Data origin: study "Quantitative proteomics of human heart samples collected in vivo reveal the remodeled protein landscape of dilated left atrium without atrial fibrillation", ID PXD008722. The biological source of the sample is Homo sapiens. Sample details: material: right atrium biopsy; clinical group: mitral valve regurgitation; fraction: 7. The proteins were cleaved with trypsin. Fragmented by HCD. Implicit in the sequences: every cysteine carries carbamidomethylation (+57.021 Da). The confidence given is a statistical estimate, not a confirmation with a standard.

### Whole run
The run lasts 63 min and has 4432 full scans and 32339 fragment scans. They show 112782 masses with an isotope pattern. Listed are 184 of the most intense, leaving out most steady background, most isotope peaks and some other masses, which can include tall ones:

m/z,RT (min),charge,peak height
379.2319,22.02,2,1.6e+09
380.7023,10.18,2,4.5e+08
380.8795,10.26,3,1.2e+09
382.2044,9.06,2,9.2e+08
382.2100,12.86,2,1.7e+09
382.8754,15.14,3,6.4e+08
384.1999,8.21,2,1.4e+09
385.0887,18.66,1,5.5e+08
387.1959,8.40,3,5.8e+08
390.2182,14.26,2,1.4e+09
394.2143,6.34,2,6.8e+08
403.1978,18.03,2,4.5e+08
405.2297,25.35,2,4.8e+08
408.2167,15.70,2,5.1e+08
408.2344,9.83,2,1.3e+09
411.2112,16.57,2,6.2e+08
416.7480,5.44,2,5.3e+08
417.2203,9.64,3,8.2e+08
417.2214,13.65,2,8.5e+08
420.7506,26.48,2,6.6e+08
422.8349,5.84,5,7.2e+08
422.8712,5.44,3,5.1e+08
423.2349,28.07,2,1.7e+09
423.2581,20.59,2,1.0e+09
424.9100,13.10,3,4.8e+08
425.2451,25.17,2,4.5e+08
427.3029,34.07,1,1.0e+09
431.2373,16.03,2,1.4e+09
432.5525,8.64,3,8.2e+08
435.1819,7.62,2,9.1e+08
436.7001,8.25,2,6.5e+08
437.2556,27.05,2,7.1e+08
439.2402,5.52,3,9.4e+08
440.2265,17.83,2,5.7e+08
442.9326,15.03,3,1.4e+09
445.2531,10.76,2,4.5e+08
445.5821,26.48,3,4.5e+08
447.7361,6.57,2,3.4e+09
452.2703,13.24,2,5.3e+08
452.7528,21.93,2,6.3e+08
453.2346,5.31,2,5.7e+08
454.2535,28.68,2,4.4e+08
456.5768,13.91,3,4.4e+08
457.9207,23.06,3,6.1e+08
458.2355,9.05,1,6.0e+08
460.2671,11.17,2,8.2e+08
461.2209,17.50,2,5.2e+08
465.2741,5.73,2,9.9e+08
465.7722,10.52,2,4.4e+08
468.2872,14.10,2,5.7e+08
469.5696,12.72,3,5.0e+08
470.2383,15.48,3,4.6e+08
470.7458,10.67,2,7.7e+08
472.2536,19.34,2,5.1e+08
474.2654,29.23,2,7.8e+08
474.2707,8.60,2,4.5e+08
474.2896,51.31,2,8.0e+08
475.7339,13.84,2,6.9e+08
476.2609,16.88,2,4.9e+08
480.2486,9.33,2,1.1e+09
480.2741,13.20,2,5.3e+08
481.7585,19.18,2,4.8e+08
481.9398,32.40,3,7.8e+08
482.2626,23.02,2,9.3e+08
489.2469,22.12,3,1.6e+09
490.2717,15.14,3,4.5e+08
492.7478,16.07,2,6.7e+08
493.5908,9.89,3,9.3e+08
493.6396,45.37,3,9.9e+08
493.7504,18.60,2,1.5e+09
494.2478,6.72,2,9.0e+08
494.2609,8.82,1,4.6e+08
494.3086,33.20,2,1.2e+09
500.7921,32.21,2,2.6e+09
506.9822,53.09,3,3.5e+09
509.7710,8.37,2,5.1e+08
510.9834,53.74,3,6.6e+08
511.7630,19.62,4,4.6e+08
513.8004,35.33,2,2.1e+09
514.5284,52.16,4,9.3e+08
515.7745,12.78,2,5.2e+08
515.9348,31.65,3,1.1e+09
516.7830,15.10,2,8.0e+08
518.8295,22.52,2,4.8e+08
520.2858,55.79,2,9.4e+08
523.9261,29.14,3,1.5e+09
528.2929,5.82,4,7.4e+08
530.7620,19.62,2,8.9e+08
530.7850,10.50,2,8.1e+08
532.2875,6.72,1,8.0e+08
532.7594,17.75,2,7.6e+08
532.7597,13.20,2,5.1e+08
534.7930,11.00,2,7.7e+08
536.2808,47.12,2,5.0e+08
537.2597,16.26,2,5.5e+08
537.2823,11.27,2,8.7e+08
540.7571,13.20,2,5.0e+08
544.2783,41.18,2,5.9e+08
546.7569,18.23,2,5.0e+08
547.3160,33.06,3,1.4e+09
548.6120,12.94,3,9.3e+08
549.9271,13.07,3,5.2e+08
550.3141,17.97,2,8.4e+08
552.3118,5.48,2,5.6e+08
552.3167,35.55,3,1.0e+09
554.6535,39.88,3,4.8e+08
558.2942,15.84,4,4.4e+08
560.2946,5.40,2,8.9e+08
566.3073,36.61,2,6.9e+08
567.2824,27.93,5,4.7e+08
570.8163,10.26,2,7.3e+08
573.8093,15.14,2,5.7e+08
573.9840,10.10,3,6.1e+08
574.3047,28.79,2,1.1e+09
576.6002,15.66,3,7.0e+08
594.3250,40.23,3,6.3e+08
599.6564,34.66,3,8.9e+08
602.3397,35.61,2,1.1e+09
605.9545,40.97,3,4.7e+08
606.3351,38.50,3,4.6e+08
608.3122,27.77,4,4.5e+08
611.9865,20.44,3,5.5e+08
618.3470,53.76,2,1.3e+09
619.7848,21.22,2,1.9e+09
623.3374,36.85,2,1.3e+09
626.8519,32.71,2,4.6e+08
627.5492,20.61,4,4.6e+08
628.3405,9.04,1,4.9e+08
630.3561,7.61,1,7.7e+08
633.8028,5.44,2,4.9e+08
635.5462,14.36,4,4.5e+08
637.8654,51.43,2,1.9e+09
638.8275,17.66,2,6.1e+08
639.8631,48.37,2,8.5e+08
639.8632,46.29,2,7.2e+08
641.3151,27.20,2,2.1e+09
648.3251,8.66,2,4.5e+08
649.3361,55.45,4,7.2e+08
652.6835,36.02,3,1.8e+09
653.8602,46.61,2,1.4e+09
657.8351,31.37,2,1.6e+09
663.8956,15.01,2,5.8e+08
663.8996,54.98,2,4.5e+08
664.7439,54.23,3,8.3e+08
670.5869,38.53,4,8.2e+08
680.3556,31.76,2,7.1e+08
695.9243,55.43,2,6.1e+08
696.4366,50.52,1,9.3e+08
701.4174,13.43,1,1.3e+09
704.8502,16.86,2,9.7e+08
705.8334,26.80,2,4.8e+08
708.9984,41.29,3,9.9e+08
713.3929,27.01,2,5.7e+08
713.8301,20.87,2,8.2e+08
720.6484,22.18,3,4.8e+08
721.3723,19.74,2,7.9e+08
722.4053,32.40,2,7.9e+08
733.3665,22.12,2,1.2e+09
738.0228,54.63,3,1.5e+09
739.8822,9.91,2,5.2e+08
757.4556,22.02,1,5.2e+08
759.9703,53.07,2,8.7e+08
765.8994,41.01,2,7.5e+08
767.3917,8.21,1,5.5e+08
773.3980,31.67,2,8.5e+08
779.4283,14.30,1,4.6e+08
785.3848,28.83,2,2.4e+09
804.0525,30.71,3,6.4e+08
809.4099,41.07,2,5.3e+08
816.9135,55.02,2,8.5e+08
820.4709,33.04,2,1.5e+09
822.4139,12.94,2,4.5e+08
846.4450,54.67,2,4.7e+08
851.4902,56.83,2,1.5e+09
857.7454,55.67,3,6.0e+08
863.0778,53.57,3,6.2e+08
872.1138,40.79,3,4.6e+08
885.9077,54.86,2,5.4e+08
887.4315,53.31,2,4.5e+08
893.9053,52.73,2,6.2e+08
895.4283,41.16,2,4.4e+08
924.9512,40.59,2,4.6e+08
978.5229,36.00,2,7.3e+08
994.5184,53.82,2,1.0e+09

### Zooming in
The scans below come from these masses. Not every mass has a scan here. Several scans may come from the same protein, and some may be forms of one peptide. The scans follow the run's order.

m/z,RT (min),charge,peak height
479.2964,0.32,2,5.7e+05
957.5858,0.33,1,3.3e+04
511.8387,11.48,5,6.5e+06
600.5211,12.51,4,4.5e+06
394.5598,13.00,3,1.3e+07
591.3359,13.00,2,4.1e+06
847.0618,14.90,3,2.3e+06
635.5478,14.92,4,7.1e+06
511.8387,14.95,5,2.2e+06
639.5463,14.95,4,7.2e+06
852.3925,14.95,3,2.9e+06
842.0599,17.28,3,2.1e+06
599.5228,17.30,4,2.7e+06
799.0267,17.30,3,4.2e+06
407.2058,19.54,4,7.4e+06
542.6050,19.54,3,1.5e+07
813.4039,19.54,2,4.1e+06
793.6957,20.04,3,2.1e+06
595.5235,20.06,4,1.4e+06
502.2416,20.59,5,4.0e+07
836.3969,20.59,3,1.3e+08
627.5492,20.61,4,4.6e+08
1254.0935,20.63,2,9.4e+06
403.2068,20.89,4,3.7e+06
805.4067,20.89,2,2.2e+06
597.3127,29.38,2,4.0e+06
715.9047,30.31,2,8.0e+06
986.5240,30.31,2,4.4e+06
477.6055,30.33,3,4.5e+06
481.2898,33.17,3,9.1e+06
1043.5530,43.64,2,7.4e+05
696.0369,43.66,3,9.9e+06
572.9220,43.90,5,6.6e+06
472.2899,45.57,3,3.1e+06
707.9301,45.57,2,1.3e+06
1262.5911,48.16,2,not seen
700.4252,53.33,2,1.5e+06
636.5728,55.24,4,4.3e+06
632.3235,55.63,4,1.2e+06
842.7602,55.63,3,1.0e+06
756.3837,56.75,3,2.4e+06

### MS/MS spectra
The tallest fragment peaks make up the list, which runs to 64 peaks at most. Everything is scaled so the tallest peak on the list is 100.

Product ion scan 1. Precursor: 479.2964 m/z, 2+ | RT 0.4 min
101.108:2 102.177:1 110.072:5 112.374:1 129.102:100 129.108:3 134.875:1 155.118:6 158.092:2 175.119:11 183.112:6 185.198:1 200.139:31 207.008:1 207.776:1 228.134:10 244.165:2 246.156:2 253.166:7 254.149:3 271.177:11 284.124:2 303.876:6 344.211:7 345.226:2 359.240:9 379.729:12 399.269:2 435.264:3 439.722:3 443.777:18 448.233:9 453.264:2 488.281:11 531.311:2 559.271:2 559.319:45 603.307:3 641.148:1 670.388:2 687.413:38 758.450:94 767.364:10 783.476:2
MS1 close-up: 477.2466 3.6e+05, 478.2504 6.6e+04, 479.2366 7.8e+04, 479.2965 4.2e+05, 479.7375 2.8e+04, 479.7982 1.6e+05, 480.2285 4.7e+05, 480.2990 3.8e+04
Peak annotations:
y(1)	175.119
y(3)	359.240
y(4)	488.281
y(5)	559.319
y(6)	687.413
y(6)++	344.211
y(7)	758.450
y(7)++	379.729
y(8)++	443.777
b(2)	200.139
b(3)	271.177
b(4)	399.269
b(7)	670.388
b(8)	783.476
y(1)-NH3	158.092
y(8)-NH3++	435.264
b(2)-NH3	183.112
b(3)-H2O	253.166
b(3)-NH3	254.149
imm(K)	101.108
Ranked matches:
1. AKAKAEAIR | high
Protein: Stomatin-like protein 2, mitochondrial (STOML2, Q9UJZ1)

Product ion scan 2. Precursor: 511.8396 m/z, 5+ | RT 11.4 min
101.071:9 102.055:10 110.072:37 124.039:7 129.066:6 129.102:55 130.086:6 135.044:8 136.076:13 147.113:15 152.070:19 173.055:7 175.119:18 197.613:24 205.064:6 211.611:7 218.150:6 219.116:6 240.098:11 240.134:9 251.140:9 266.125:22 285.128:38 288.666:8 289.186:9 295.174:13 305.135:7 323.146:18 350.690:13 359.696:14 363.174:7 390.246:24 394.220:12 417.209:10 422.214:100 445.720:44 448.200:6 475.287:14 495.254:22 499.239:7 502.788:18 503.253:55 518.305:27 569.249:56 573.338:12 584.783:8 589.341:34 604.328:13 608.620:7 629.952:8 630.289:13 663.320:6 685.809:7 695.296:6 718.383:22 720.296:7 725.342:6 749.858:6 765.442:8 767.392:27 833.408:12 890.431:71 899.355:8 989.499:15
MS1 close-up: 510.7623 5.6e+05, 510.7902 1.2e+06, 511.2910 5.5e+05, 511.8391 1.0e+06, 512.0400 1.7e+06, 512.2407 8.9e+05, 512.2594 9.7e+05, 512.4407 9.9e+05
Peak annotations:
y(1)	175.119
y(3)	390.246
y(4)	518.305
y(5)	589.341
y(5)++	295.174
y(6)	718.383
y(6)++	359.696
y(6)+++	240.134
y(7)	833.408
y(7)++	417.209
y(8)	890.431
y(8)++	445.720
y(9)	989.499
y(9)++	495.254
y(17)+++	629.952
b(2)	266.125
b(3)	323.146
b(4)	422.214
b(4)++	211.611
b(5)	569.249
b(5)++	285.128
b(7)	725.342
b(7)++	363.174
y(4)-NH3++	251.140
y(6)-H2O++	350.690
b(3)-H2O	305.135
a(4)	394.220
int(GD)	173.055
imm(Q)	101.071
imm(E)	102.055
imm(H)	110.072
imm(Y)	136.076
y(17)+++ M+1	630.289
Ranked matches:
1. HQGVM(ox)VGM(diox)GQKDSYVGDEAQSKR | medium
Protein: Actin, alpha cardiac muscle 1 (ACTC1, P68032) (or a close relative), if the peptide is right

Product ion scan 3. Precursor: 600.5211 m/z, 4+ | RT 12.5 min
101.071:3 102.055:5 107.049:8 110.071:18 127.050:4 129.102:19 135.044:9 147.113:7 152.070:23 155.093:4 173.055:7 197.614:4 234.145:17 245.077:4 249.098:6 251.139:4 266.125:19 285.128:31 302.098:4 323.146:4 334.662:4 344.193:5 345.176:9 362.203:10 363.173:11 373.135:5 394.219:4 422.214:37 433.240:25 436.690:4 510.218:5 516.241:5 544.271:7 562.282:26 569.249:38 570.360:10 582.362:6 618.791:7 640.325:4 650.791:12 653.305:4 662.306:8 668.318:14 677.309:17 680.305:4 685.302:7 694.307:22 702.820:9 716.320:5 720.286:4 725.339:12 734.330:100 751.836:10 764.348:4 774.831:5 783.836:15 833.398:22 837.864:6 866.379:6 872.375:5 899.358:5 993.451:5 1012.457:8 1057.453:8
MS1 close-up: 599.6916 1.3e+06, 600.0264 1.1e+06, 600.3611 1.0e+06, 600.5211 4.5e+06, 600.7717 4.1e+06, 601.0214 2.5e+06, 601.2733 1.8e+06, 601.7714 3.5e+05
Peak annotations:
y(1)	147.113
y(2)	234.145
y(3)	362.203
y(4)	433.240
y(5)	562.282
y(6)	677.309
y(7)	734.330
y(8)	833.398
y(15)++	837.864
y(16)++	866.379
b(2)	266.125
b(3)	323.146
b(4)	422.214
b(5)	569.249
b(5)++	285.128
b(6)	668.318
b(6)++	334.662
b(7)	725.339
b(7)++	363.173
b(14)++	783.836
y(1)-H2O	129.102
y(3)-H2O	344.193
y(3)-NH3	345.176
y(5)-H2O	544.271
y(7)-H2O	716.320
b(2)-NH3	249.098
b(14)-H2O++	774.831
a(4)	394.219
a(6)	640.325
int(GD)	173.055
int(DE)	245.077
int(GDE)	302.098
int(GDEA)	373.135
imm(Q)	101.071
imm(E)	102.055
imm(H)	110.071
Ranked matches:
1. HQGVM(ox)VGM(diox)GQKDSYVGDEAQSK | medium
Protein: Actin, alpha cardiac muscle 1 (ACTC1, P68032) (or a close relative), if the peptide is right

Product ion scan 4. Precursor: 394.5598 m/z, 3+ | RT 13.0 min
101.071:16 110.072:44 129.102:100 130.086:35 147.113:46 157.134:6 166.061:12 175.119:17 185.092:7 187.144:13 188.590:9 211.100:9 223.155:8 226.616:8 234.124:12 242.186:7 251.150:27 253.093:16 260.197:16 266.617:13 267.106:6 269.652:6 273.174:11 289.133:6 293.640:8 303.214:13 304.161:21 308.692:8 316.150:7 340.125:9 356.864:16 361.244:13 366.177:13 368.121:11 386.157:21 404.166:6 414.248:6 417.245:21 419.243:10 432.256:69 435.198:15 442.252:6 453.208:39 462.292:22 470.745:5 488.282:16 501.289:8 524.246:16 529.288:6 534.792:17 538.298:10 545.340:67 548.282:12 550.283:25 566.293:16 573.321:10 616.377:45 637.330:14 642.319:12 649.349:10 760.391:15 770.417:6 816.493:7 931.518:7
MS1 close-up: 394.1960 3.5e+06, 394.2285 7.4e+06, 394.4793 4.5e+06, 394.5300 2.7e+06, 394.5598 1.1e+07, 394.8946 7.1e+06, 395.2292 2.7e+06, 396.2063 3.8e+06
Peak annotations:
y(1)	147.113
y(2)	303.214
y(3)	432.256
y(4)	545.340
y(4)++	273.174
y(5)	616.377
y(5)++	308.692
y(7)	816.493
y(8)	931.518
y(9)++	534.792
y(9)+++	356.864
b(2)	251.150
b(3)	366.177
b(4)	453.208
b(5)	566.293
b(6)	637.330
y(1)-H2O	129.102
y(1)-NH3	130.086
y(3)-H2O	414.248
b(4)-H2O	435.198
b(5)-H2O	548.282
a(2)	223.155
a(5)	538.298
int(HD)	253.093
int(DSL)	316.150
int(HDS)	340.125
imm(H)	110.072
Ranked matches:
1. LHDSLAIERK | high
Protein: Signal peptidase complex subunit 2 (SPCS2, Q15005)
Probable co-eluting peptide: HEHQVMLMR [z=3] - y(1) 175.119, b(2) 267.106, b(3) 404.166, y(3) 419.243, y(4) 550.283, y(5) 649.349

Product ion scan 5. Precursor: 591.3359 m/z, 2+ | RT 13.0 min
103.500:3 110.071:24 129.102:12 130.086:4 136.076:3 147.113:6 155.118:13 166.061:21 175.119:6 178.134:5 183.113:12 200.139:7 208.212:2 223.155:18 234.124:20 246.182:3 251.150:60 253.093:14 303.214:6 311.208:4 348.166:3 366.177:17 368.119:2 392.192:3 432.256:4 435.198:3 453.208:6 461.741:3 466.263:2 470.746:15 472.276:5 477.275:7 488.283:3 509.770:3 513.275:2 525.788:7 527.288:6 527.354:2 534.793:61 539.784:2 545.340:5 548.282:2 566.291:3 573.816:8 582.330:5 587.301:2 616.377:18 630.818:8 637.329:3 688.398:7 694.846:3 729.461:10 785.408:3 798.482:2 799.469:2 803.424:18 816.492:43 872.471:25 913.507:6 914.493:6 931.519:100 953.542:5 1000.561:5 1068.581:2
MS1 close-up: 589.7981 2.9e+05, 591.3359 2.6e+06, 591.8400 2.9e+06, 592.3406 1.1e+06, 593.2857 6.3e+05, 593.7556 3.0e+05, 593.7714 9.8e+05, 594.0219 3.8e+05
The same neutral mass as scan 4, at another charge and at about the same time. Shared peaks include scan 4's y(1), y(2), y(3), y(4), y(5), y(7), y(8) and y(9)++.
Peak annotations:
y(1)	147.113
y(2)	303.214
y(3)	432.256
y(4)	545.340
y(5)	616.377
y(6)	729.461
y(7)	816.492
y(8)	931.519
y(8)++	466.263
y(9)	1068.581
y(9)++	534.793
b(2)	251.150
b(3)	366.177
b(4)	453.208
b(5)	566.291
b(6)	637.329
y(1)-H2O	129.102
y(1)-NH3	130.086
y(7)-H2O	798.482
y(7)-NH3	799.469
y(8)-H2O	913.507
y(8)-NH3	914.493
y(9)-H2O++	525.788
b(3)-H2O	348.166
b(4)-H2O	435.198
b(5)-H2O	548.282
b(9)-NH3++	509.770
a(2)	223.155
precursor-H2O++	582.330
int(HD)	253.093
imm(H)	110.071
Ranked matches:
1. LHDSLAIERK | high
Protein: Signal peptidase complex subunit 2 (SPCS2, Q15005)

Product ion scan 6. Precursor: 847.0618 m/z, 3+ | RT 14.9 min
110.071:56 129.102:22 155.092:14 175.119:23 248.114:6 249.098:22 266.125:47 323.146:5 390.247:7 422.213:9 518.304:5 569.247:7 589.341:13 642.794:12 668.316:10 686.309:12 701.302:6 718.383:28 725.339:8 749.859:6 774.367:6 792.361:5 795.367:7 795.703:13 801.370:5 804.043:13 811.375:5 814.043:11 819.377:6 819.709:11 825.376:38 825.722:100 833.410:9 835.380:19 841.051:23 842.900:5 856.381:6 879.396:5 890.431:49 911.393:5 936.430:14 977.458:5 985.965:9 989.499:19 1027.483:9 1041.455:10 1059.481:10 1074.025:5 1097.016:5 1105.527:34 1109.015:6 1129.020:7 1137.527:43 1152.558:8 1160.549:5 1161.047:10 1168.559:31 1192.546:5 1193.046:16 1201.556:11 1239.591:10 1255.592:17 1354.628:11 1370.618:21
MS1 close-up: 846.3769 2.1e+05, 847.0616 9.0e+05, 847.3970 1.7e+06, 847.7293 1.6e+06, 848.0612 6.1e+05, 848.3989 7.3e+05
Peak annotations:
y(1)	175.119
y(3)	390.247
y(4)	518.304
y(5)	589.341
y(6)	718.383
y(7)	833.410
y(8)	890.431
y(9)	989.499
y(10)	1152.558
y(11)	1239.591
y(12)	1354.628
y(17)++	936.430
y(18)++	985.965
y(19)++	1059.481
y(20)++	1109.015
y(21)++	1137.527
y(22)++	1201.556
y(22)+++	801.370
b(2)	266.125
b(3)	323.146
b(4)	422.213
b(5)	569.247
b(6)	668.316
b(7)	725.339
b(15)++	825.376
b(17)++	911.393
y(18)-NH3++	977.458
y(19)-CH4SO++	1027.483
y(21)-CH4SO++	1105.527
y(21)-NH3++	1129.020
y(22)-H2O++	1192.546
y(22)-NH3++	1193.046
b(2)-H2O	248.114
b(2)-NH3	249.098
precursor-CH4SO+++	825.722
precursor-H2O+++	841.051
imm(H)	110.071
Ranked matches:
1. HQGVM(ox)VGM(ox)GQKDSYVGDEAQSKR | high
Protein: Actin, alpha cardiac muscle 1 (ACTC1, P68032) (or a close relative)

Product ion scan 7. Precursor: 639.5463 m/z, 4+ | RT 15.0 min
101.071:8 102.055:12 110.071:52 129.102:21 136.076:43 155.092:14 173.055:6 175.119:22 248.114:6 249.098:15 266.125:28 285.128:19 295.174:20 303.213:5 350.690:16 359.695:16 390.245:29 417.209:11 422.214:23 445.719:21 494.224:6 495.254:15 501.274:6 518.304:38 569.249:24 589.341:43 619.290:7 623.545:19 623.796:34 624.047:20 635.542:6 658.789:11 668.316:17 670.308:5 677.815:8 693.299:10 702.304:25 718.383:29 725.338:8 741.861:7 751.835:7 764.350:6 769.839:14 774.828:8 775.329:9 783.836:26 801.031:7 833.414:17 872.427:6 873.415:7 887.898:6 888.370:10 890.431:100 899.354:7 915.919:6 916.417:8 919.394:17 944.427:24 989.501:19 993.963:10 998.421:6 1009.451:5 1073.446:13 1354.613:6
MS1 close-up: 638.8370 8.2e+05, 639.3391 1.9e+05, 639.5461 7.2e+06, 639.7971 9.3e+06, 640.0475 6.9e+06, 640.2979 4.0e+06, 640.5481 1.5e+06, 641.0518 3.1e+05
Relative to scan 6, the neutral mass is about 15.99 Da heavier. Recurring here: scan 6's y(3), y(4), y(5), y(6), y(7), y(8), y(9) and y(12). Shifted by that mass, divided by the ion's charge: that scan's b(17)++ to 919.394, y(17)++ to 944.427, y(18)++ to 993.963.
Peak annotations:
y(1)	175.119
y(2)	303.213
y(3)	390.245
y(4)	518.304
y(5)	589.341
y(5)++	295.174
y(6)	718.383
y(6)++	359.695
y(7)	833.414
y(7)++	417.209
y(8)	890.431
y(8)++	445.719
y(9)	989.501
y(9)++	495.254
y(12)	1354.613
y(12)++	677.815
y(13)++	741.861
y(16)++	915.919
y(17)++	944.427
y(18)++	993.963
b(2)	266.125
b(4)	422.214
b(5)	569.249
b(5)++	285.128
b(6)	668.316
b(7)	725.338
b(8)	888.370
b(10)	1073.446
b(12)++	658.789
b(13)++	702.304
b(14)++	783.836
b(17)++	919.394
y(4)-NH3	501.274
y(6)-H2O++	350.690
y(8)-H2O	872.427
b(2)-H2O	248.114
b(2)-NH3	249.098
b(10)-CH4SO	1009.451
b(13)-H2O++	693.299
b(14)-H2O++	774.828
b(14)-NH3++	775.329
precursor-CH4SO++++	623.545
int(GD)	173.055
int(KDSY)	494.224
imm(Q)	101.071
imm(E)	102.055
imm(H)	110.071
imm(Y)	136.076
precursor-CH4SO++++ M+1	623.796
precursor-CH4SO++++ M+2	624.047
y(16)++ M+1	916.417
Ranked matches:
1. HQGVM(ox)VGM(diox)GQKDSYVGDEAQSKR | fairly high
Protein: Actin, alpha cardiac muscle 1 (ACTC1, P68032) (or a close relative)

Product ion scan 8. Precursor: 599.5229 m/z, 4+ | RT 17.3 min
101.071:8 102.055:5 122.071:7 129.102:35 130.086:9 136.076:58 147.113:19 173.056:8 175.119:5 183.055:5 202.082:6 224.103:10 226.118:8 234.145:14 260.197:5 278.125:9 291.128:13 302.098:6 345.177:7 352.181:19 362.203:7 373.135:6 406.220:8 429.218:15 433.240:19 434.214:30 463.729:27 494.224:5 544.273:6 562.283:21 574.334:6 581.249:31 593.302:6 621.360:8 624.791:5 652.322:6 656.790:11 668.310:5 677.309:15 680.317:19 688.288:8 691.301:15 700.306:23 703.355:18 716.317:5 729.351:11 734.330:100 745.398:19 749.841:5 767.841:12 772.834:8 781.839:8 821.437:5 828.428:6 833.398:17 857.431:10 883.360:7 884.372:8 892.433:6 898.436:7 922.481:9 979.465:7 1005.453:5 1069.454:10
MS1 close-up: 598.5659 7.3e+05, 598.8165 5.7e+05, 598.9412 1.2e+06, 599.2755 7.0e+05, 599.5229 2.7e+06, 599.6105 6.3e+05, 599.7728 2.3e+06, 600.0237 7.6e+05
Peak annotations:
y(1)	147.113
y(2)	234.145
y(3)	362.203
y(4)	433.240
y(5)	562.283
y(6)	677.309
y(7)	734.330
y(8)	833.398
b(5)	581.249
b(5)++	291.128
b(6)	680.317
b(8)	884.372
b(10)	1069.454
b(12)++	656.790
b(13)++	700.306
b(14)++	781.839
y(1)-H2O	129.102
y(1)-NH3	130.086
y(3)-NH3	345.177
y(5)-H2O	544.273
y(7)-H2O	716.317
b(10)-CH4SO	1005.453
b(13)-H2O++	691.301
b(14)-H2O++	772.834
a(6)	652.322
int(GD)	173.056
int(GDE)	302.098
int(GDEA)	373.135
int(KDSY)	494.224
imm(Q)	101.071
imm(E)	102.055
imm(Y)	136.076
Ranked matches:
1. (fo)-HQGVMVGM(ox)GQKDSYVGDEAQSK | fairly high
Protein: Actin, alpha cardiac muscle 1 (ACTC1, P68032) (or a close relative)

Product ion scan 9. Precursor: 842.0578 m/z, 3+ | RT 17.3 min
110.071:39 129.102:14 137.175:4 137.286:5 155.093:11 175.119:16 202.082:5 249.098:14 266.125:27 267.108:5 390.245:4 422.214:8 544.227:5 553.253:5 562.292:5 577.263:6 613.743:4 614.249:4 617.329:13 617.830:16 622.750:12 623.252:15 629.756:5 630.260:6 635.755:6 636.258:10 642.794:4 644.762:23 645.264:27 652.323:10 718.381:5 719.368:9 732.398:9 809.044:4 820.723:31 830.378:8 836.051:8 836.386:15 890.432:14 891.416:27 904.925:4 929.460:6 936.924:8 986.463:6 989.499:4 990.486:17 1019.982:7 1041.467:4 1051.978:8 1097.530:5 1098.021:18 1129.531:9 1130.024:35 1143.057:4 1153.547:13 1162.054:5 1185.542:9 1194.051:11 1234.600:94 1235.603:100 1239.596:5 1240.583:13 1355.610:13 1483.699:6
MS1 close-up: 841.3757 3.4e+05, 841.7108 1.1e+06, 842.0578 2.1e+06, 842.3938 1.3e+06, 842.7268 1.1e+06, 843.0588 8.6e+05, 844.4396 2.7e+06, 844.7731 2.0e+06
Against scan 6, this peptide measures about 15.01 Da lighter. Shared peaks include scan 6's b(2), b(4), y(1) and y(3). Shifted by that mass, divided by the ion's charge: that scan's y(19)++ to 1051.978, y(21)++ to 1130.024, y(22)++ to 1194.051.
Peak annotations:
y(1)	175.119
y(3)	390.245
y(6)	719.368
y(8)	891.416
y(9)	990.486
y(10)	1153.547
y(11)	1240.583
y(12)	1355.610
y(13)	1483.699
y(17)++	936.924
y(18)++	986.463
y(19)++	1051.978
y(21)++	1130.024
y(22)++	1194.051
b(2)	266.125
b(4)	422.214
b(5)	553.253
b(6)	652.323
b(10)	1041.467
b(12)++	642.794
y(17)-CH4SO++	904.925
y(19)-CH4SO++	1019.982
y(21)-CH4SO++	1098.021
y(22)-CH4SO++	1162.054
y(22)-NH3++	1185.542
b(2)-NH3	249.098
precursor-CH4SO+++	820.723
precursor-H2O+++	836.051
precursor-NH3+++	836.386
imm(H)	110.071
Ranked matches:
1. HQGVMVGM(ox)GQKDSYVGDEAQ(deam)SKR | fairly high
Protein: Actin, alpha cardiac muscle 1 (ACTC1, P68032) (or a close relative)

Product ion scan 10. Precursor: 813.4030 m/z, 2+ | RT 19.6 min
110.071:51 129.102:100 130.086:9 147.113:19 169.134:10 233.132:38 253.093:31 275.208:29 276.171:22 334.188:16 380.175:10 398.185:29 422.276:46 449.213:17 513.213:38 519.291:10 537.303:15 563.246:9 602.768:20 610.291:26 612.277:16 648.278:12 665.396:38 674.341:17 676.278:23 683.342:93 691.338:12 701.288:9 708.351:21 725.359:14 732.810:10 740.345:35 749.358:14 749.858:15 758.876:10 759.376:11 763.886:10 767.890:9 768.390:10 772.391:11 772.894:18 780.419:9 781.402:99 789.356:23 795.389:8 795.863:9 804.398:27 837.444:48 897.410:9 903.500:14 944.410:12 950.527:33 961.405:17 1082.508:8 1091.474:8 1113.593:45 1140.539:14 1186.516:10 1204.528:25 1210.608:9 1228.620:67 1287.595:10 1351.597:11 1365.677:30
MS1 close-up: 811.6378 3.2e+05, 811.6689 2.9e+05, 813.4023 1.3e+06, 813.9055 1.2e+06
Peak annotations:
y(1)	147.113
y(2)	275.208
y(3)	422.276
y(4)	537.303
y(5)	665.396
y(6)	780.419
y(7)	837.444
y(8)	950.527
y(9)	1113.593
y(10)	1228.620
y(11)	1365.677
y(11)++	683.342
b(3)	398.185
b(4)	513.213
b(5)	676.278
b(6)	789.356
b(8)	961.405
b(10)	1204.528
b(10)++	602.768
b(11)	1351.597
b(12)++	740.345
y(1)-H2O	129.102
y(1)-NH3	130.086
y(4)-H2O	519.291
y(10)-H2O	1210.608
y(11)-H2O++	674.341
b(3)-CH4SO	334.188
b(3)-H2O	380.175
b(4)-CH4SO	449.213
b(5)-CH4SO	612.277
b(6)-CH4SO	725.359
b(8)-CH4SO	897.410
b(10)-H2O	1186.516
b(11)-CH4SO	1287.595
a(2)	233.132
a(5)	648.278
precursor-CH4SO++	781.402
precursor-H2O++	804.398
int(HD)	253.093
int(FK)	276.171
imm(H)	110.071
Ranked matches:
1. M(ox)LHDYIGDKDFKK | high
Protein: Puromycin-sensitive aminopeptidase (NPEPPS, P55786) (or a close relative)

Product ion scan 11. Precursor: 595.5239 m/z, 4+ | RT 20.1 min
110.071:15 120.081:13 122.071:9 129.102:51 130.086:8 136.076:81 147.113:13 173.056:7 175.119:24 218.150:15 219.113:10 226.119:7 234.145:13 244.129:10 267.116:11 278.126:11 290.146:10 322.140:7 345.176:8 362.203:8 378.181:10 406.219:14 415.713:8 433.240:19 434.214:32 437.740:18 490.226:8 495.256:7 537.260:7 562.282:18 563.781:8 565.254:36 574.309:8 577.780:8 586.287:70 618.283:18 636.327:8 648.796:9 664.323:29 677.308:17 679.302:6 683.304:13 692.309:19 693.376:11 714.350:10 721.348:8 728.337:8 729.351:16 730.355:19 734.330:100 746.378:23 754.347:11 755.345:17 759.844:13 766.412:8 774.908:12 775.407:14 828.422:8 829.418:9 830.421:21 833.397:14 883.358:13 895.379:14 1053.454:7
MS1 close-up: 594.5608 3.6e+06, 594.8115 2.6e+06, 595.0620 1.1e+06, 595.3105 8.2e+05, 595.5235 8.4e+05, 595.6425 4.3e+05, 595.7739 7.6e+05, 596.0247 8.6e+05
Compared with scan 8, the neutral mass is about 16.00 Da lighter. Shared peaks include scan 8's y(1), y(2), y(3), y(4), y(5), y(6), y(7) and y(8). Moved by the same mass, divided by the ion's charge: that scan's b(10) to 1053.454, b(12)++ to 648.796, b(13)++ to 692.309.
Peak annotations:
y(1)	147.113
y(2)	234.145
y(3)	362.203
y(4)	433.240
y(5)	562.282
y(6)	677.308
y(7)	734.330
y(8)	833.397
b(10)	1053.454
b(12)++	648.796
b(13)++	692.309
y(1)-H2O	129.102
y(1)-NH3	130.086
y(3)-NH3	345.176
y(9)-NH3++	490.226
b(13)-H2O++	683.304
imm(H)	110.071
imm(Y)	136.076
Ranked matches:
1. (fo)-HQGVMVGMGQKDSYVGDEAQSK | fairly high
Protein: Actin, alpha cardiac muscle 1 (ACTC1, P68032) (or a close relative)

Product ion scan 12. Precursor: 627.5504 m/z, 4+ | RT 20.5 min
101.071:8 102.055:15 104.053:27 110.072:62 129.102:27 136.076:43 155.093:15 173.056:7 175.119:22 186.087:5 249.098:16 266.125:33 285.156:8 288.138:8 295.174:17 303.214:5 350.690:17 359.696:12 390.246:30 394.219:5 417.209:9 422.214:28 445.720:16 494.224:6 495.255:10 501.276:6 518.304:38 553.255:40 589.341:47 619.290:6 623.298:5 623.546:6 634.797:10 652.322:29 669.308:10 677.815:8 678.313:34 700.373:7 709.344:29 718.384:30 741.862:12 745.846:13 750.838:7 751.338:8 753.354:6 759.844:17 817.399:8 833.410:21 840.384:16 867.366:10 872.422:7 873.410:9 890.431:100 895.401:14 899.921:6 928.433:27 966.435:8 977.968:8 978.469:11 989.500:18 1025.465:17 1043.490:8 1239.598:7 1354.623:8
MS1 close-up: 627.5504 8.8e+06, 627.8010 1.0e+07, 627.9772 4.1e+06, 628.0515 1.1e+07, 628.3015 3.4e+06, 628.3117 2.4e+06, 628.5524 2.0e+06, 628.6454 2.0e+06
Against scan 6, this peptide measures about 31.99 Da lighter. Recurring here: that scan's y(4), y(5), y(6), y(7), y(8), y(9), y(11) and y(12). Shifted by that mass, divided by the ion's charge: scan 6's b(17)++ to 895.401, y(19)++ to 1043.490.
Peak annotations:
y(1)	175.119
y(2)	303.214
y(3)	390.246
y(4)	518.304
y(5)	589.341
y(5)++	295.174
y(6)	718.384
y(6)++	359.696
y(7)	833.410
y(7)++	417.209
y(8)	890.431
y(8)++	445.720
y(9)	989.500
y(9)++	495.255
y(11)	1239.598
y(12)	1354.623
y(12)++	677.815
y(13)++	741.862
y(16)++	899.921
y(17)++	928.433
y(17)+++	619.290
y(18)++	977.968
y(19)++	1043.490
b(2)	266.125
b(4)	422.214
b(5)	553.255
b(6)	652.322
b(7)	709.344
b(8)	840.384
b(10)	1025.465
b(12)++	634.797
b(13)++	678.313
b(14)++	759.844
b(17)++	895.401
y(4)-NH3	501.276
y(6)-H2O	700.373
y(6)-H2O++	350.690
y(8)-H2O	872.422
y(8)-NH3	873.410
b(2)-NH3	249.098
b(13)-H2O++	669.308
b(14)-H2O++	750.838
b(14)-NH3++	751.338
a(4)	394.219
precursor-NH3++++	623.298
int(GD)	173.056
int(QG)	186.087
int(QGV)	285.156
int(GVM)	288.138
int(KDSY)	494.224
imm(Q)	101.071
imm(E)	102.055
imm(M)	104.053
imm(H)	110.072
imm(Y)	136.076
precursor-NH3++++ M+1	623.546
y(18)++ M+1	978.469
Ranked matches:
1. HQGVMVGMGQKDSYVGDEAQSKR | high
Protein: Actin, alpha cardiac muscle 1 (ACTC1, P68032) (or a close relative)

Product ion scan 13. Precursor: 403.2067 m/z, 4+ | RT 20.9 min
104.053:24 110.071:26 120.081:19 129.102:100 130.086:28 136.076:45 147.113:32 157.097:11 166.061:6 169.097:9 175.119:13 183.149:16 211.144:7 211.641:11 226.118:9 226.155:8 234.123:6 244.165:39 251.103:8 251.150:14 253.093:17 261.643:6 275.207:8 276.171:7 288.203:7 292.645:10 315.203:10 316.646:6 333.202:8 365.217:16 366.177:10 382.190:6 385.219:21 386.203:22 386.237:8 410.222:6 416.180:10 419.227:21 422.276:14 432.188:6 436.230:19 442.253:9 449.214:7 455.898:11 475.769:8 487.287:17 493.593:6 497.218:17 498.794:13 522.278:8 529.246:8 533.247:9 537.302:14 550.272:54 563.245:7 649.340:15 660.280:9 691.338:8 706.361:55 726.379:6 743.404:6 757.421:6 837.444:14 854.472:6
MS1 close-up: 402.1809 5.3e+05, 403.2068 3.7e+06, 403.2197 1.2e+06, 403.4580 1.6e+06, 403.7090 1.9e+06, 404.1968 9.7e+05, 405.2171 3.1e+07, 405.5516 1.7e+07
Against scan 10, the neutral mass is about 15.99 Da lighter. The peaks in common include that scan's y(1), y(2), y(3), y(4) and y(7). Shifted by that mass: scan 10's b(3) to 382.190, b(4) to 497.218, b(5) to 660.280.
Peak annotations:
y(1)	147.113
y(2)	275.207
y(3)	422.276
y(3)++	211.641
y(4)	537.302
y(5)++	333.202
y(7)	837.444
y(7)++	419.227
y(8)++	475.769
y(11)+++	455.898
y(12)+++	493.593
b(3)	382.190
b(4)	497.218
b(5)	660.280
y(1)-H2O	129.102
y(1)-NH3	130.086
y(7)-H2O++	410.222
int(LHD)	366.177
int(GDKD)	416.180
imm(M)	104.053
imm(H)	110.071
imm(F)	120.081
imm(Y)	136.076
Ranked matches:
1. MLHDYIGDKDFKK | high
Protein: Puromycin-sensitive aminopeptidase (NPEPPS, P55786) (or a close relative)
Probable co-eluting peptide: VGVNGFGR [z=2] - b(2) 157.097, y(1) 175.119, y(4) 436.230, y(5) 550.272, y(6) 649.340, y(7) 706.361

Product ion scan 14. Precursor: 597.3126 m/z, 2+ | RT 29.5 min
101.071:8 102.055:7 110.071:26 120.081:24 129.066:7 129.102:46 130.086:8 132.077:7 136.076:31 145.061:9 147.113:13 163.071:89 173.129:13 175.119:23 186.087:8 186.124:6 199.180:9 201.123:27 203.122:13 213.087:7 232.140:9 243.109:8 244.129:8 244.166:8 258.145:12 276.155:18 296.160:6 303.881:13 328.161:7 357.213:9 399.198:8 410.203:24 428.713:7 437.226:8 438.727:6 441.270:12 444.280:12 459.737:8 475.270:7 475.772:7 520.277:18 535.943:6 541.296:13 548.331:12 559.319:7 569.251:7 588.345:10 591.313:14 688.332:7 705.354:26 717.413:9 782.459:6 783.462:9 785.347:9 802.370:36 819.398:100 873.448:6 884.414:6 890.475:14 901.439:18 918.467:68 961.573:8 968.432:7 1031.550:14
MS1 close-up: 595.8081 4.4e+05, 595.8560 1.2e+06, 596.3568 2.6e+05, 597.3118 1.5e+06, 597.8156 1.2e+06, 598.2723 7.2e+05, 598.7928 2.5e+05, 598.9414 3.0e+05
Peak annotations:
y(2)	163.071
y(3)	276.155
b(2)	244.129
b(3)	357.213
b(4)	520.277
b(5)	591.313
b(5)++	296.160
b(6)	705.354
b(7)	819.398
b(7)++	410.203
b(8)	918.467
b(8)++	459.737
b(9)	1031.550
y(2)-H2O	145.061
y(3)-H2O	258.145
b(6)-NH3	688.332
b(7)-NH3	802.370
b(8)-NH3	901.439
a(8)	890.475
int(LS-CO)	173.129
int(AN)	186.087
int(LS)	201.123
int(NNV)	328.161
int(ANNV)	399.198
imm(Y)	136.076
Ranked matches:
1. KDLYANNVLSG | high
Protein: Actin, alpha cardiac muscle 1 (ACTC1, P68032) (or a close relative)

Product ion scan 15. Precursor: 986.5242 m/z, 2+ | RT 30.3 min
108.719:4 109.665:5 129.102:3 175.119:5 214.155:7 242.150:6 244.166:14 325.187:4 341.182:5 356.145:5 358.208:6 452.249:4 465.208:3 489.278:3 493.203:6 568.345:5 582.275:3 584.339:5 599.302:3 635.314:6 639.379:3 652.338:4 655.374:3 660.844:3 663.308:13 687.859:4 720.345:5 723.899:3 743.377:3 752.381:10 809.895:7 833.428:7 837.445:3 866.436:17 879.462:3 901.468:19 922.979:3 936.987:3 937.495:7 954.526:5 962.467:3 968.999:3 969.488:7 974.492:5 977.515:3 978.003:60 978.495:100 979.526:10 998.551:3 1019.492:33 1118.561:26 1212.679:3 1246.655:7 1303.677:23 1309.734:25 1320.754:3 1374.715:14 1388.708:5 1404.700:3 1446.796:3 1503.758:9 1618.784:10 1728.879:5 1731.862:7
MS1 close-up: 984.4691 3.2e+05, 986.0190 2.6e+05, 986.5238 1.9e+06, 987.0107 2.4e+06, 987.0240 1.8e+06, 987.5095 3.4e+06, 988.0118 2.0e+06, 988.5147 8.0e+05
Peak annotations:
y(2)	244.166
y(3)	358.208
y(5)	584.339
y(6)	655.374
y(9)	998.551
y(11)	1212.679
y(12)	1309.734
y(13)	1446.796
y(13)++	723.899
y(16)++	901.468
y(17)++	936.987
b(6)	663.308
b(9)	974.492
b(13)	1388.708
b(16)	1728.879
y(1)-H2O	129.102
y(3)-NH3	341.182
a(6)	635.314
precursor-H2O++	977.515
precursor-NH3++	978.003
int(LNP)	325.187
int(PEE)	356.145
int(EHPT)	465.208
int(PEEH)	493.203
y(17)++ M+1	937.495
Ranked matches:
1. VAPEEHPTLLTEAP(ox)LNPK | low
Protein: Actin, alpha cardiac muscle 1 (ACTC1, P68032) (or a close relative), if the peptide is right

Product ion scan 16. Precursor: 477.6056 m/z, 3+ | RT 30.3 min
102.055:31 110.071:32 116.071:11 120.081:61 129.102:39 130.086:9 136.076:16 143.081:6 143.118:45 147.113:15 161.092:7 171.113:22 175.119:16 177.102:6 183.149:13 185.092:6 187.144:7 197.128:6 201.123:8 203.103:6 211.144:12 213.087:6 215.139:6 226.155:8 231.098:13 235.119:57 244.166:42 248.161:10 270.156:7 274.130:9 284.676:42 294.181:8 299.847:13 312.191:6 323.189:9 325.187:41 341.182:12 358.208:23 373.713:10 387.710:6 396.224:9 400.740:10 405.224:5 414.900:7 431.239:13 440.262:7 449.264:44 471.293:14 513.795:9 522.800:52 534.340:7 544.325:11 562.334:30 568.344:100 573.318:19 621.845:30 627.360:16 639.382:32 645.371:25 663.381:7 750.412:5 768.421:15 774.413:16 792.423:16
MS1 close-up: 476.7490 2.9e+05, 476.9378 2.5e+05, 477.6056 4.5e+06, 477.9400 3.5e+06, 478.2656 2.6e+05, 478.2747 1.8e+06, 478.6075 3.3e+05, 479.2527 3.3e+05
Peak annotations:
y(1)	147.113
y(2)	244.166
y(3)	358.208
y(4)	471.293
y(5)	568.344
y(5)++	284.676
y(6)	639.382
y(7)	768.421
b(2)	235.119
b(5)	562.334
b(6)	663.381
b(7)	792.423
y(1)-H2O	129.102
y(1)-NH3	130.086
y(2)-H2O	226.155
y(3)-NH3	341.182
y(7)-H2O	750.412
b(4)-H2O	431.239
b(5)-H2O	544.325
b(6)-H2O	645.371
b(6)-H2O++	323.189
b(7)-H2O	774.413
b(7)-H2O++	387.710
a(5)	534.340
int(PL-CO)	183.149
int(TL-CO)	187.144
int(TL-H2O)	197.128
int(TE-CO)	203.103
int(PL)	211.144
int(TE-H2O)	213.087
int(TL)	215.139
int(TE)	231.098
int(PTL-H2O)	294.181
int(PTL)	312.191
int(PLN)	325.187
int(APLN)	396.224
imm(E)	102.055
imm(H)	110.071
Ranked matches:
1. HPTLLTEAPLNPK | high
Protein: Actin, alpha cardiac muscle 1 (ACTC1, P68032) (or a close relative)

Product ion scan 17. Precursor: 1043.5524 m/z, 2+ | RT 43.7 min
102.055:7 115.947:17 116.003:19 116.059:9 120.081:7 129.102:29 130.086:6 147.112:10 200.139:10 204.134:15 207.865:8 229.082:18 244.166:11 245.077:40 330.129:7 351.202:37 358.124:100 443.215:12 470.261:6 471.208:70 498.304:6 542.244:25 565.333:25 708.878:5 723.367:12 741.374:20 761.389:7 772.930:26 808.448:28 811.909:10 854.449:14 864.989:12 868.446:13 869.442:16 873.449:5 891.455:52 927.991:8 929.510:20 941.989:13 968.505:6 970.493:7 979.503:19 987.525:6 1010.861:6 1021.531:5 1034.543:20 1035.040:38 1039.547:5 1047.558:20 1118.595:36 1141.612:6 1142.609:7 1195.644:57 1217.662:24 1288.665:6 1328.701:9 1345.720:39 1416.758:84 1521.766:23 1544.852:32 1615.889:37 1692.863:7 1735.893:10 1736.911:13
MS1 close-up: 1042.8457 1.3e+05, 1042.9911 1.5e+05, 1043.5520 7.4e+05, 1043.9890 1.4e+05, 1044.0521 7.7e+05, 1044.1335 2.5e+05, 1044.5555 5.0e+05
Peak annotations:
y(1)	147.112
y(2)	204.134
y(3)	351.202
y(5)	565.333
y(9)	891.455
y(10)	1047.558
y(11)	1118.595
y(12)	1217.662
y(13)	1345.720
y(14)	1416.758
y(14)++	708.878
y(15)	1544.852
y(15)++	772.930
y(16)	1615.889
y(16)++	808.448
y(17)++	864.989
y(18)++	929.510
b(2)	229.082
b(3)	358.124
b(4)	471.208
b(5)	542.244
b(7)	741.374
b(8)	869.442
b(9)	968.505
b(10)	1039.547
b(11)	1195.644
b(15)	1521.766
b(15)++	761.389
b(16)++	811.909
b(17)	1735.893
b(17)++	868.446
b(18)++	941.989
b(19)++	970.493
y(1)-H2O	129.102
y(1)-NH3	130.086
y(9)-H2O	873.449
y(13)-NH3	1328.701
b(7)-H2O	723.367
b(10)-H2O	1021.531
a(3)	330.129
a(4)	443.215
precursor-H2O++	1034.543
precursor-NH3++	1035.040
int(AK)	200.139
int(DE)	245.077
imm(E)	102.055
imm(F)	120.081
Ranked matches:
1. (ac)-ADEIAKAQVARPGGDTIFGK | high
Protein: Adenosine 5'-monophosphoramidase HINT1 (HINT1, P49773)

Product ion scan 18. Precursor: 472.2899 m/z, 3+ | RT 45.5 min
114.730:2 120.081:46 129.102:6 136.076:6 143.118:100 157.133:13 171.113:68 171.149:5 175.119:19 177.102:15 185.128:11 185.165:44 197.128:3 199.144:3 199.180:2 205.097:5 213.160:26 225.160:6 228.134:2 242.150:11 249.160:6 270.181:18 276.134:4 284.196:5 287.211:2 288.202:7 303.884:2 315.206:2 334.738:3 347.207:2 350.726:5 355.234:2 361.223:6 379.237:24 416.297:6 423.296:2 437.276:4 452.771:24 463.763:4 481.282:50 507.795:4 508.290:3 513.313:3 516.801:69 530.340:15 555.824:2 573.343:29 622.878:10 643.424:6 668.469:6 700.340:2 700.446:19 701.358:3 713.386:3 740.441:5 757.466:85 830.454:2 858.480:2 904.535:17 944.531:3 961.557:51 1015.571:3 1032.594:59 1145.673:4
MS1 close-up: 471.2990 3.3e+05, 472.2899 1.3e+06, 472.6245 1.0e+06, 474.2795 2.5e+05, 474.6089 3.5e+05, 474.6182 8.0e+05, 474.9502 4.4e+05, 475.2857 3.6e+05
Peak annotations:
y(1)	175.119
y(2)	288.202
y(3)	416.297
y(4)	530.340
y(5)	643.424
y(6)	700.446
y(6)++	350.726
y(7)	757.466
y(7)++	379.237
y(8)	904.535
y(8)++	452.771
y(9)	961.557
y(9)++	481.282
y(10)	1032.594
y(10)++	516.801
y(11)	1145.673
y(11)++	573.343
y(12)++	622.878
b(2)	171.113
b(3)	270.181
y(4)-NH3	513.313
y(7)-NH3	740.441
y(9)-NH3	944.531
y(10)-NH3	1015.571
y(10)-NH3++	508.290
b(12)-NH3++	555.824
a(2)	143.118
int(LA-CO)	157.133
int(VV-CO)	171.149
int(GF-CO)	177.102
int(LA)	185.128
int(VL-CO)	185.165
int(VV)	199.144
int(GF)	205.097
int(VL)	213.160
int(LN)	228.134
int(LAG)	242.150
int(AGF)	276.134
int(VLA)	284.196
imm(F)	120.081
Ranked matches:
1. AVVLAGFGGLNKLR | high
Protein: Synaptic vesicle membrane protein VAT-1 homolog-like (VAT1L, Q9HCJ6)

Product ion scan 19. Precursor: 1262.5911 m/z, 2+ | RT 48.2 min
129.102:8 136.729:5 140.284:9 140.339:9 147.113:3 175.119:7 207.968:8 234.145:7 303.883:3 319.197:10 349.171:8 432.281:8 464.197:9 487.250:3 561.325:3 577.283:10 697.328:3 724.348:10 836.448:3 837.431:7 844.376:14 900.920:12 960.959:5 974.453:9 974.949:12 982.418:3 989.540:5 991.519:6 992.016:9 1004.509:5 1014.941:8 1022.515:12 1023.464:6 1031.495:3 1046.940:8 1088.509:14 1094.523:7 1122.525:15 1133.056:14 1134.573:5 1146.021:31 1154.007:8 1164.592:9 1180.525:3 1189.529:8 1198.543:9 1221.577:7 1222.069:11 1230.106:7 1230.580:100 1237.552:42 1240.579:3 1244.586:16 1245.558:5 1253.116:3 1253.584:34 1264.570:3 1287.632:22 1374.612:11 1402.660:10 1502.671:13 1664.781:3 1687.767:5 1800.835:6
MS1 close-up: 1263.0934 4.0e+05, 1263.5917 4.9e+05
Peak annotations:
y(1)	147.113
y(2)	234.145
y(3)	349.171
y(4)	464.197
y(5)	577.283
y(6)	724.348
y(7)	837.431
y(9)	1022.515
y(11)	1287.632
y(12)	1402.660
y(14)	1664.781
b(5)	697.328
b(7)	1023.464
b(8)	1122.525
b(9)	1237.552
b(10)	1374.612
b(11)	1502.671
b(13)++	844.376
b(14)	1800.835
b(14)++	900.920
b(15)++	974.453
b(17)++	1088.509
b(18)++	1146.021
b(19)++	1189.529
y(1)-H2O	129.102
y(9)-H2O	1004.509
b(19)-H2O++	1180.525
a(8)	1094.523
precursor-H2O++	1253.584
b(15)++ M+1	974.949
Ranked matches:
1. TREYFYYVDHQGQLFLDDSK | high
Protein: UPF0598 protein C8orf82 (C8orf82, Q6P1X6)

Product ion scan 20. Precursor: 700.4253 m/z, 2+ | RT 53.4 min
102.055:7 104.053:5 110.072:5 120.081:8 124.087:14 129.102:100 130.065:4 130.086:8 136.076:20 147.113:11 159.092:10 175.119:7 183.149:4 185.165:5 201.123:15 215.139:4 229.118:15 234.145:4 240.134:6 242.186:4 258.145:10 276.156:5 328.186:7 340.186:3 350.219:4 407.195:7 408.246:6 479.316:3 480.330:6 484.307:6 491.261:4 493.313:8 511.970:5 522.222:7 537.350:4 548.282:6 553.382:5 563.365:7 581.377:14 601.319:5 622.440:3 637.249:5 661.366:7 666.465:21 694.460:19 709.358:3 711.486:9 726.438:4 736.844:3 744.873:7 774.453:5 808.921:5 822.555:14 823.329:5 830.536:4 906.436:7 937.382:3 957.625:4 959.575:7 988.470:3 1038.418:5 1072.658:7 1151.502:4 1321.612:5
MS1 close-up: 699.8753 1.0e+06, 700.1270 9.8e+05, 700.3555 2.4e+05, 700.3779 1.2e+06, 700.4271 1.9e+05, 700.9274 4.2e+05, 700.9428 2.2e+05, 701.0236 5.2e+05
Peak annotations:
y(1)	147.113
y(2)	234.145
y(7)	830.536
y(8)	959.575
y(9)	1072.658
b(2)	229.118
b(3)	328.186
y(1)-H2O	129.102
y(1)-NH3	130.086
a(2)	201.123
imm(E)	102.055
Ranked matches:
1. DIVLEEIKLISK | fairly high
Protein: Molybdenum cofactor biosynthesis protein 1 (MOCS1, Q9NZB8)

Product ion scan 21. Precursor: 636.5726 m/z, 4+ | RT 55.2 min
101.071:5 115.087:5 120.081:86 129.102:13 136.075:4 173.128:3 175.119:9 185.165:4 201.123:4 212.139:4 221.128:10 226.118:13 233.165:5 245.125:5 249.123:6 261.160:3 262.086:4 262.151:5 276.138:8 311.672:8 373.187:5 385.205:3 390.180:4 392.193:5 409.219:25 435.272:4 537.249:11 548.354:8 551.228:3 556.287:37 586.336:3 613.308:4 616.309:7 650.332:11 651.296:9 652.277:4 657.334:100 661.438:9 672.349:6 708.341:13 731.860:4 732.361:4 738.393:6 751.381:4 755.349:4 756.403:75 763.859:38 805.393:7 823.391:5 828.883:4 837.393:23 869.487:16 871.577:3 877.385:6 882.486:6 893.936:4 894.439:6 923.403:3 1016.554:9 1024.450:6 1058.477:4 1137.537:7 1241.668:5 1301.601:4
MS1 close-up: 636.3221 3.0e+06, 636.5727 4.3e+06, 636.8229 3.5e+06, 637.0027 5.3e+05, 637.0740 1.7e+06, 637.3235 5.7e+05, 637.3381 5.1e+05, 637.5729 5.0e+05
Peak annotations:
y(1)	175.119
y(2)	262.151
y(3)	409.219
y(4)	556.287
y(5)	657.334
y(6)	756.403
y(7)	869.487
y(8)	1016.554
y(10)	1241.668
b(2)	276.138
b(3)	390.180
b(4)	537.249
b(5)	650.332
b(6)	751.381
b(8)	1058.477
b(10)	1301.601
b(12)++	763.859
b(13)++	837.393
b(14)++	893.936
y(2)-NH3	245.125
y(3)-NH3	392.193
y(6)-H2O	738.393
b(2)-CH4SO	212.139
b(5)-CH4SO	586.336
b(12)-NH3++	755.349
b(13)-NH3++	828.883
int(VT-CO)	173.128
int(VT)	201.123
int(TF-CO)	221.128
int(PQ)	226.118
int(FI-CO)	233.165
int(TF)	249.123
int(FI)	261.160
int(TC)	262.086
int(PQF)	373.187
int(CFKD)	551.228
imm(Q)	101.071
imm(F)	120.081
b(14)++ M+1	894.439
Ranked matches:
1. M(ox)KNFITCFKDPQFLVTFFSR selected as M+1 | high
Protein: UPF0598 protein C8orf82 (C8orf82, Q6P1X6)

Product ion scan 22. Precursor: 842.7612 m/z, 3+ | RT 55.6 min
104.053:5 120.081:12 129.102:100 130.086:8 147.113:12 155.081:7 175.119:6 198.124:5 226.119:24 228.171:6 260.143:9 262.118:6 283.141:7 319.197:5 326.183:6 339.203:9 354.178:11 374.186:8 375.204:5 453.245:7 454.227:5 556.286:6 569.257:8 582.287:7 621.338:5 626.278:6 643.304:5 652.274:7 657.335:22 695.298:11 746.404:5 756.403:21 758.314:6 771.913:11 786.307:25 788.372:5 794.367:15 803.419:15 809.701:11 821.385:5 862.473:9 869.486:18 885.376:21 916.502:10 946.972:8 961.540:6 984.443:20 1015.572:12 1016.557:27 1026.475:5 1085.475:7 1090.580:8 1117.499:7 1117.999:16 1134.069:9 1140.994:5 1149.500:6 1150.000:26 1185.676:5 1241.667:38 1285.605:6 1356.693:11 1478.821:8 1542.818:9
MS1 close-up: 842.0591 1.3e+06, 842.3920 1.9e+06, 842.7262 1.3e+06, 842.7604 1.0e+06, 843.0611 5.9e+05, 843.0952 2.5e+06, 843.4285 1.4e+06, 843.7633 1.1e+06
Peak annotations:
y(1)	175.119
y(4)	556.286
y(5)	657.335
y(6)	756.403
y(7)	869.486
y(8)	1016.557
y(10)	1241.667
y(10)++	621.338
y(11)	1356.693
y(15)++	946.972
y(18)++	1134.069
b(2)	260.143
b(3)	374.186
b(10)	1285.605
b(10)++	643.304
int(NFI)	375.204
imm(M)	104.053
imm(F)	120.081
Ranked matches:
1. MKNFITCFKDPQFLVTFFSR | high
Protein: UPF0598 protein C8orf82 (C8orf82, Q6P1X6)

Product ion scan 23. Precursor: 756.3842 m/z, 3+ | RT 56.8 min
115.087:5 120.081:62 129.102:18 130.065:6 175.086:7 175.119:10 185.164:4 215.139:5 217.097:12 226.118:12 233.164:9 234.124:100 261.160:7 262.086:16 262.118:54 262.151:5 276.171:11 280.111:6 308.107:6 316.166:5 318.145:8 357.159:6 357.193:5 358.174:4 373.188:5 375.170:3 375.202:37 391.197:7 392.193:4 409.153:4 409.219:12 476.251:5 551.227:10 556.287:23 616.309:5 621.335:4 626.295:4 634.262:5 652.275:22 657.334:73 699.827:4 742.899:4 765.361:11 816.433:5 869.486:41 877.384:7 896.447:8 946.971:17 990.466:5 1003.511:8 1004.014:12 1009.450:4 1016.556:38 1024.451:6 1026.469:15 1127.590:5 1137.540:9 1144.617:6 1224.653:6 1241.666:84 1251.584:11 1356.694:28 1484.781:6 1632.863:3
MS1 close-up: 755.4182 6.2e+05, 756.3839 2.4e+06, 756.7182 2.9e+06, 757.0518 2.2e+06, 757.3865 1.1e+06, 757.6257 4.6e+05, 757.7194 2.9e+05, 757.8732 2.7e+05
Against scan 22, this peptide measures about 259.13 Da lighter. Shared peaks include that scan's y(4), y(5), y(7), y(8), y(10), y(10)++, y(11) and y(15)++. Moved by the same mass: that scan's b(10) to 1026.469 (b(8) here).
Peak annotations:
y(1)	175.119
y(2)	262.151
y(3)	409.219
y(4)	556.287
y(5)	657.334
y(7)	869.486
y(8)	1016.556
y(9)	1144.617
y(10)	1241.666
y(10)++	621.335
y(11)	1356.694
y(12)	1484.781
y(12)++	742.899
y(13)++	816.433
y(14)++	896.447
y(15)++	946.971
b(2)	262.118
b(3)	375.202
b(4)	476.251
b(8)	1026.469
b(10)	1251.584
b(10)++	626.295
b(11)++	699.827
y(3)-NH3	392.193
y(9)-NH3	1127.590
b(3)-H2O	357.193
b(3)-NH3	358.174
b(8)-NH3	1009.450
a(2)	234.124
int(IT)	215.139
int(PQ)	226.118
int(FI-CO)	233.164
int(FI)	261.160
int(TC)	262.086
int(FK)	276.171
int(CF-CO)	280.111
int(CF)	308.107
int(ITC-H2O)	357.159
int(PQF)	373.188
int(ITC)	375.170
int(FKD)	391.197
int(TCF)	409.153
int(CFKD)	551.227
imm(F)	120.081
Ranked matches:
1. NFITCFKDPQFLVTFFSR | high
Protein: UPF0598 protein C8orf82 (C8orf82, Q6P1X6)

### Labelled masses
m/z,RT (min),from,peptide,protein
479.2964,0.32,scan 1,AKAKAEAIR,STOML2
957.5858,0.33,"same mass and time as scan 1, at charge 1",AKAKAEAIR,STOML2
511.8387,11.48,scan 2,HQGVM(ox)VGM(diox)GQKDSYVGDEAQSKR (uncertain),"ACTC1 (or a close relative), if the peptide is right"
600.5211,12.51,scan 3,HQGVM(ox)VGM(diox)GQKDSYVGDEAQSK (uncertain),"ACTC1 (or a close relative), if the peptide is right"
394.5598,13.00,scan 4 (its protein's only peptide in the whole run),LHDSLAIERK,SPCS2 (rests on one peptide)
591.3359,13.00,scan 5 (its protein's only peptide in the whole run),LHDSLAIERK,SPCS2 (rests on one peptide)
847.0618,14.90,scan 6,HQGVM(ox)VGM(ox)GQKDSYVGDEAQSKR,ACTC1 (or a close relative)
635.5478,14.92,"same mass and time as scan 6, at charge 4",HQGVM(ox)VGM(ox)GQKDSYVGDEAQSKR,ACTC1 (or a close relative)
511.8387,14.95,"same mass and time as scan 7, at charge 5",HQGVM(ox)VGM(diox)GQKDSYVGDEAQSKR,ACTC1 (or a close relative)
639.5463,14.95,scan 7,HQGVM(ox)VGM(diox)GQKDSYVGDEAQSKR,ACTC1 (or a close relative)
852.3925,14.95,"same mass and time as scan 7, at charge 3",HQGVM(ox)VGM(diox)GQKDSYVGDEAQSKR,ACTC1 (or a close relative)
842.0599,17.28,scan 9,HQGVMVGM(ox)GQKDSYVGDEAQ(deam)SKR,ACTC1 (or a close relative)
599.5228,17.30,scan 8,(fo)-HQGVMVGM(ox)GQKDSYVGDEAQSK,ACTC1 (or a close relative)
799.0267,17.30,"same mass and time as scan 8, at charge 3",(fo)-HQGVMVGM(ox)GQKDSYVGDEAQSK,ACTC1 (or a close relative)
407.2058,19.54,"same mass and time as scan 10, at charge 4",M(ox)LHDYIGDKDFKK,NPEPPS (or a close relative)
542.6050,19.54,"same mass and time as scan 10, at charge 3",M(ox)LHDYIGDKDFKK,NPEPPS (or a close relative)
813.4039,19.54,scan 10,M(ox)LHDYIGDKDFKK,NPEPPS (or a close relative)
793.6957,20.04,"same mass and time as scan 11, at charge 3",(fo)-HQGVMVGMGQKDSYVGDEAQSK,ACTC1 (or a close relative)
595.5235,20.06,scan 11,(fo)-HQGVMVGMGQKDSYVGDEAQSK,ACTC1 (or a close relative)
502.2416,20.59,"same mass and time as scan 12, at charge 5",HQGVMVGMGQKDSYVGDEAQSKR,ACTC1 (or a close relative)
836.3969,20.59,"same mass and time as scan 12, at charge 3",HQGVMVGMGQKDSYVGDEAQSKR,ACTC1 (or a close relative)
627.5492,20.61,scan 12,HQGVMVGMGQKDSYVGDEAQSKR,ACTC1 (or a close relative)
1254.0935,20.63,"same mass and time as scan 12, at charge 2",HQGVMVGMGQKDSYVGDEAQSKR,ACTC1 (or a close relative)
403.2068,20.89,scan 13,MLHDYIGDKDFKK,NPEPPS (or a close relative)
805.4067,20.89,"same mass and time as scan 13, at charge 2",MLHDYIGDKDFKK,NPEPPS (or a close relative)
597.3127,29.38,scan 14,KDLYANNVLSG,ACTC1 (or a close relative)
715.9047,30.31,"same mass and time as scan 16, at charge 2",HPTLLTEAPLNPK,ACTC1 (or a close relative)
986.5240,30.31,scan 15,VAPEEHPTLLTEAP(ox)LNPK (uncertain),"ACTC1 (or a close relative), if the peptide is right"
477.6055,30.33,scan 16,HPTLLTEAPLNPK,ACTC1 (or a close relative)
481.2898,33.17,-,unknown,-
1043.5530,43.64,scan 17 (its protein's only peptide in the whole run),(ac)-ADEIAKAQVARPGGDTIFGK,HINT1 (rests on one peptide)
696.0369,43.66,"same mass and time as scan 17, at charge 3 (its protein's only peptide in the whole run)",(ac)-ADEIAKAQVARPGGDTIFGK,HINT1 (rests on one peptide)
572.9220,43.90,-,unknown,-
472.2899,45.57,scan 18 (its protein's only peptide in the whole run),AVVLAGFGGLNKLR,VAT1L (rests on one peptide)
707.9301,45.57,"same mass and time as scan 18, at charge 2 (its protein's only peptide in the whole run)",AVVLAGFGGLNKLR,VAT1L (rests on one peptide)
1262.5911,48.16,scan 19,TREYFYYVDHQGQLFLDDSK,C8orf82
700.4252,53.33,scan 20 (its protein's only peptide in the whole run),DIVLEEIKLISK,MOCS1 (rests on one peptide)
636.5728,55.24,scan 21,M(ox)KNFITCFKDPQFLVTFFSR selected as M+1,C8orf82
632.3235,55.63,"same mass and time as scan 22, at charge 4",MKNFITCFKDPQFLVTFFSR,C8orf82
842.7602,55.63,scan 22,MKNFITCFKDPQFLVTFFSR,C8orf82
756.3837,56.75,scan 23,NFITCFKDPQFLVTFFSR,C8orf82

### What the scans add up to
- Scans 6, 7, 8, 9, 11, 12, 14 and 16: 4 peptides of Actin, alpha cardiac muscle 1 (ACTC1, P68032). These scans cover residues 42-64, 103-115 and 293-303 of its 377 residues. Each could also come from a close relative. Scans 2, 3 and 15 may belong here too.
- Scans 19, 21, 22 and 23: 3 peptides of UPF0598 protein C8orf82 (C8orf82, Q6P1X6). These scans cover residues 40-79 of its 216 residues.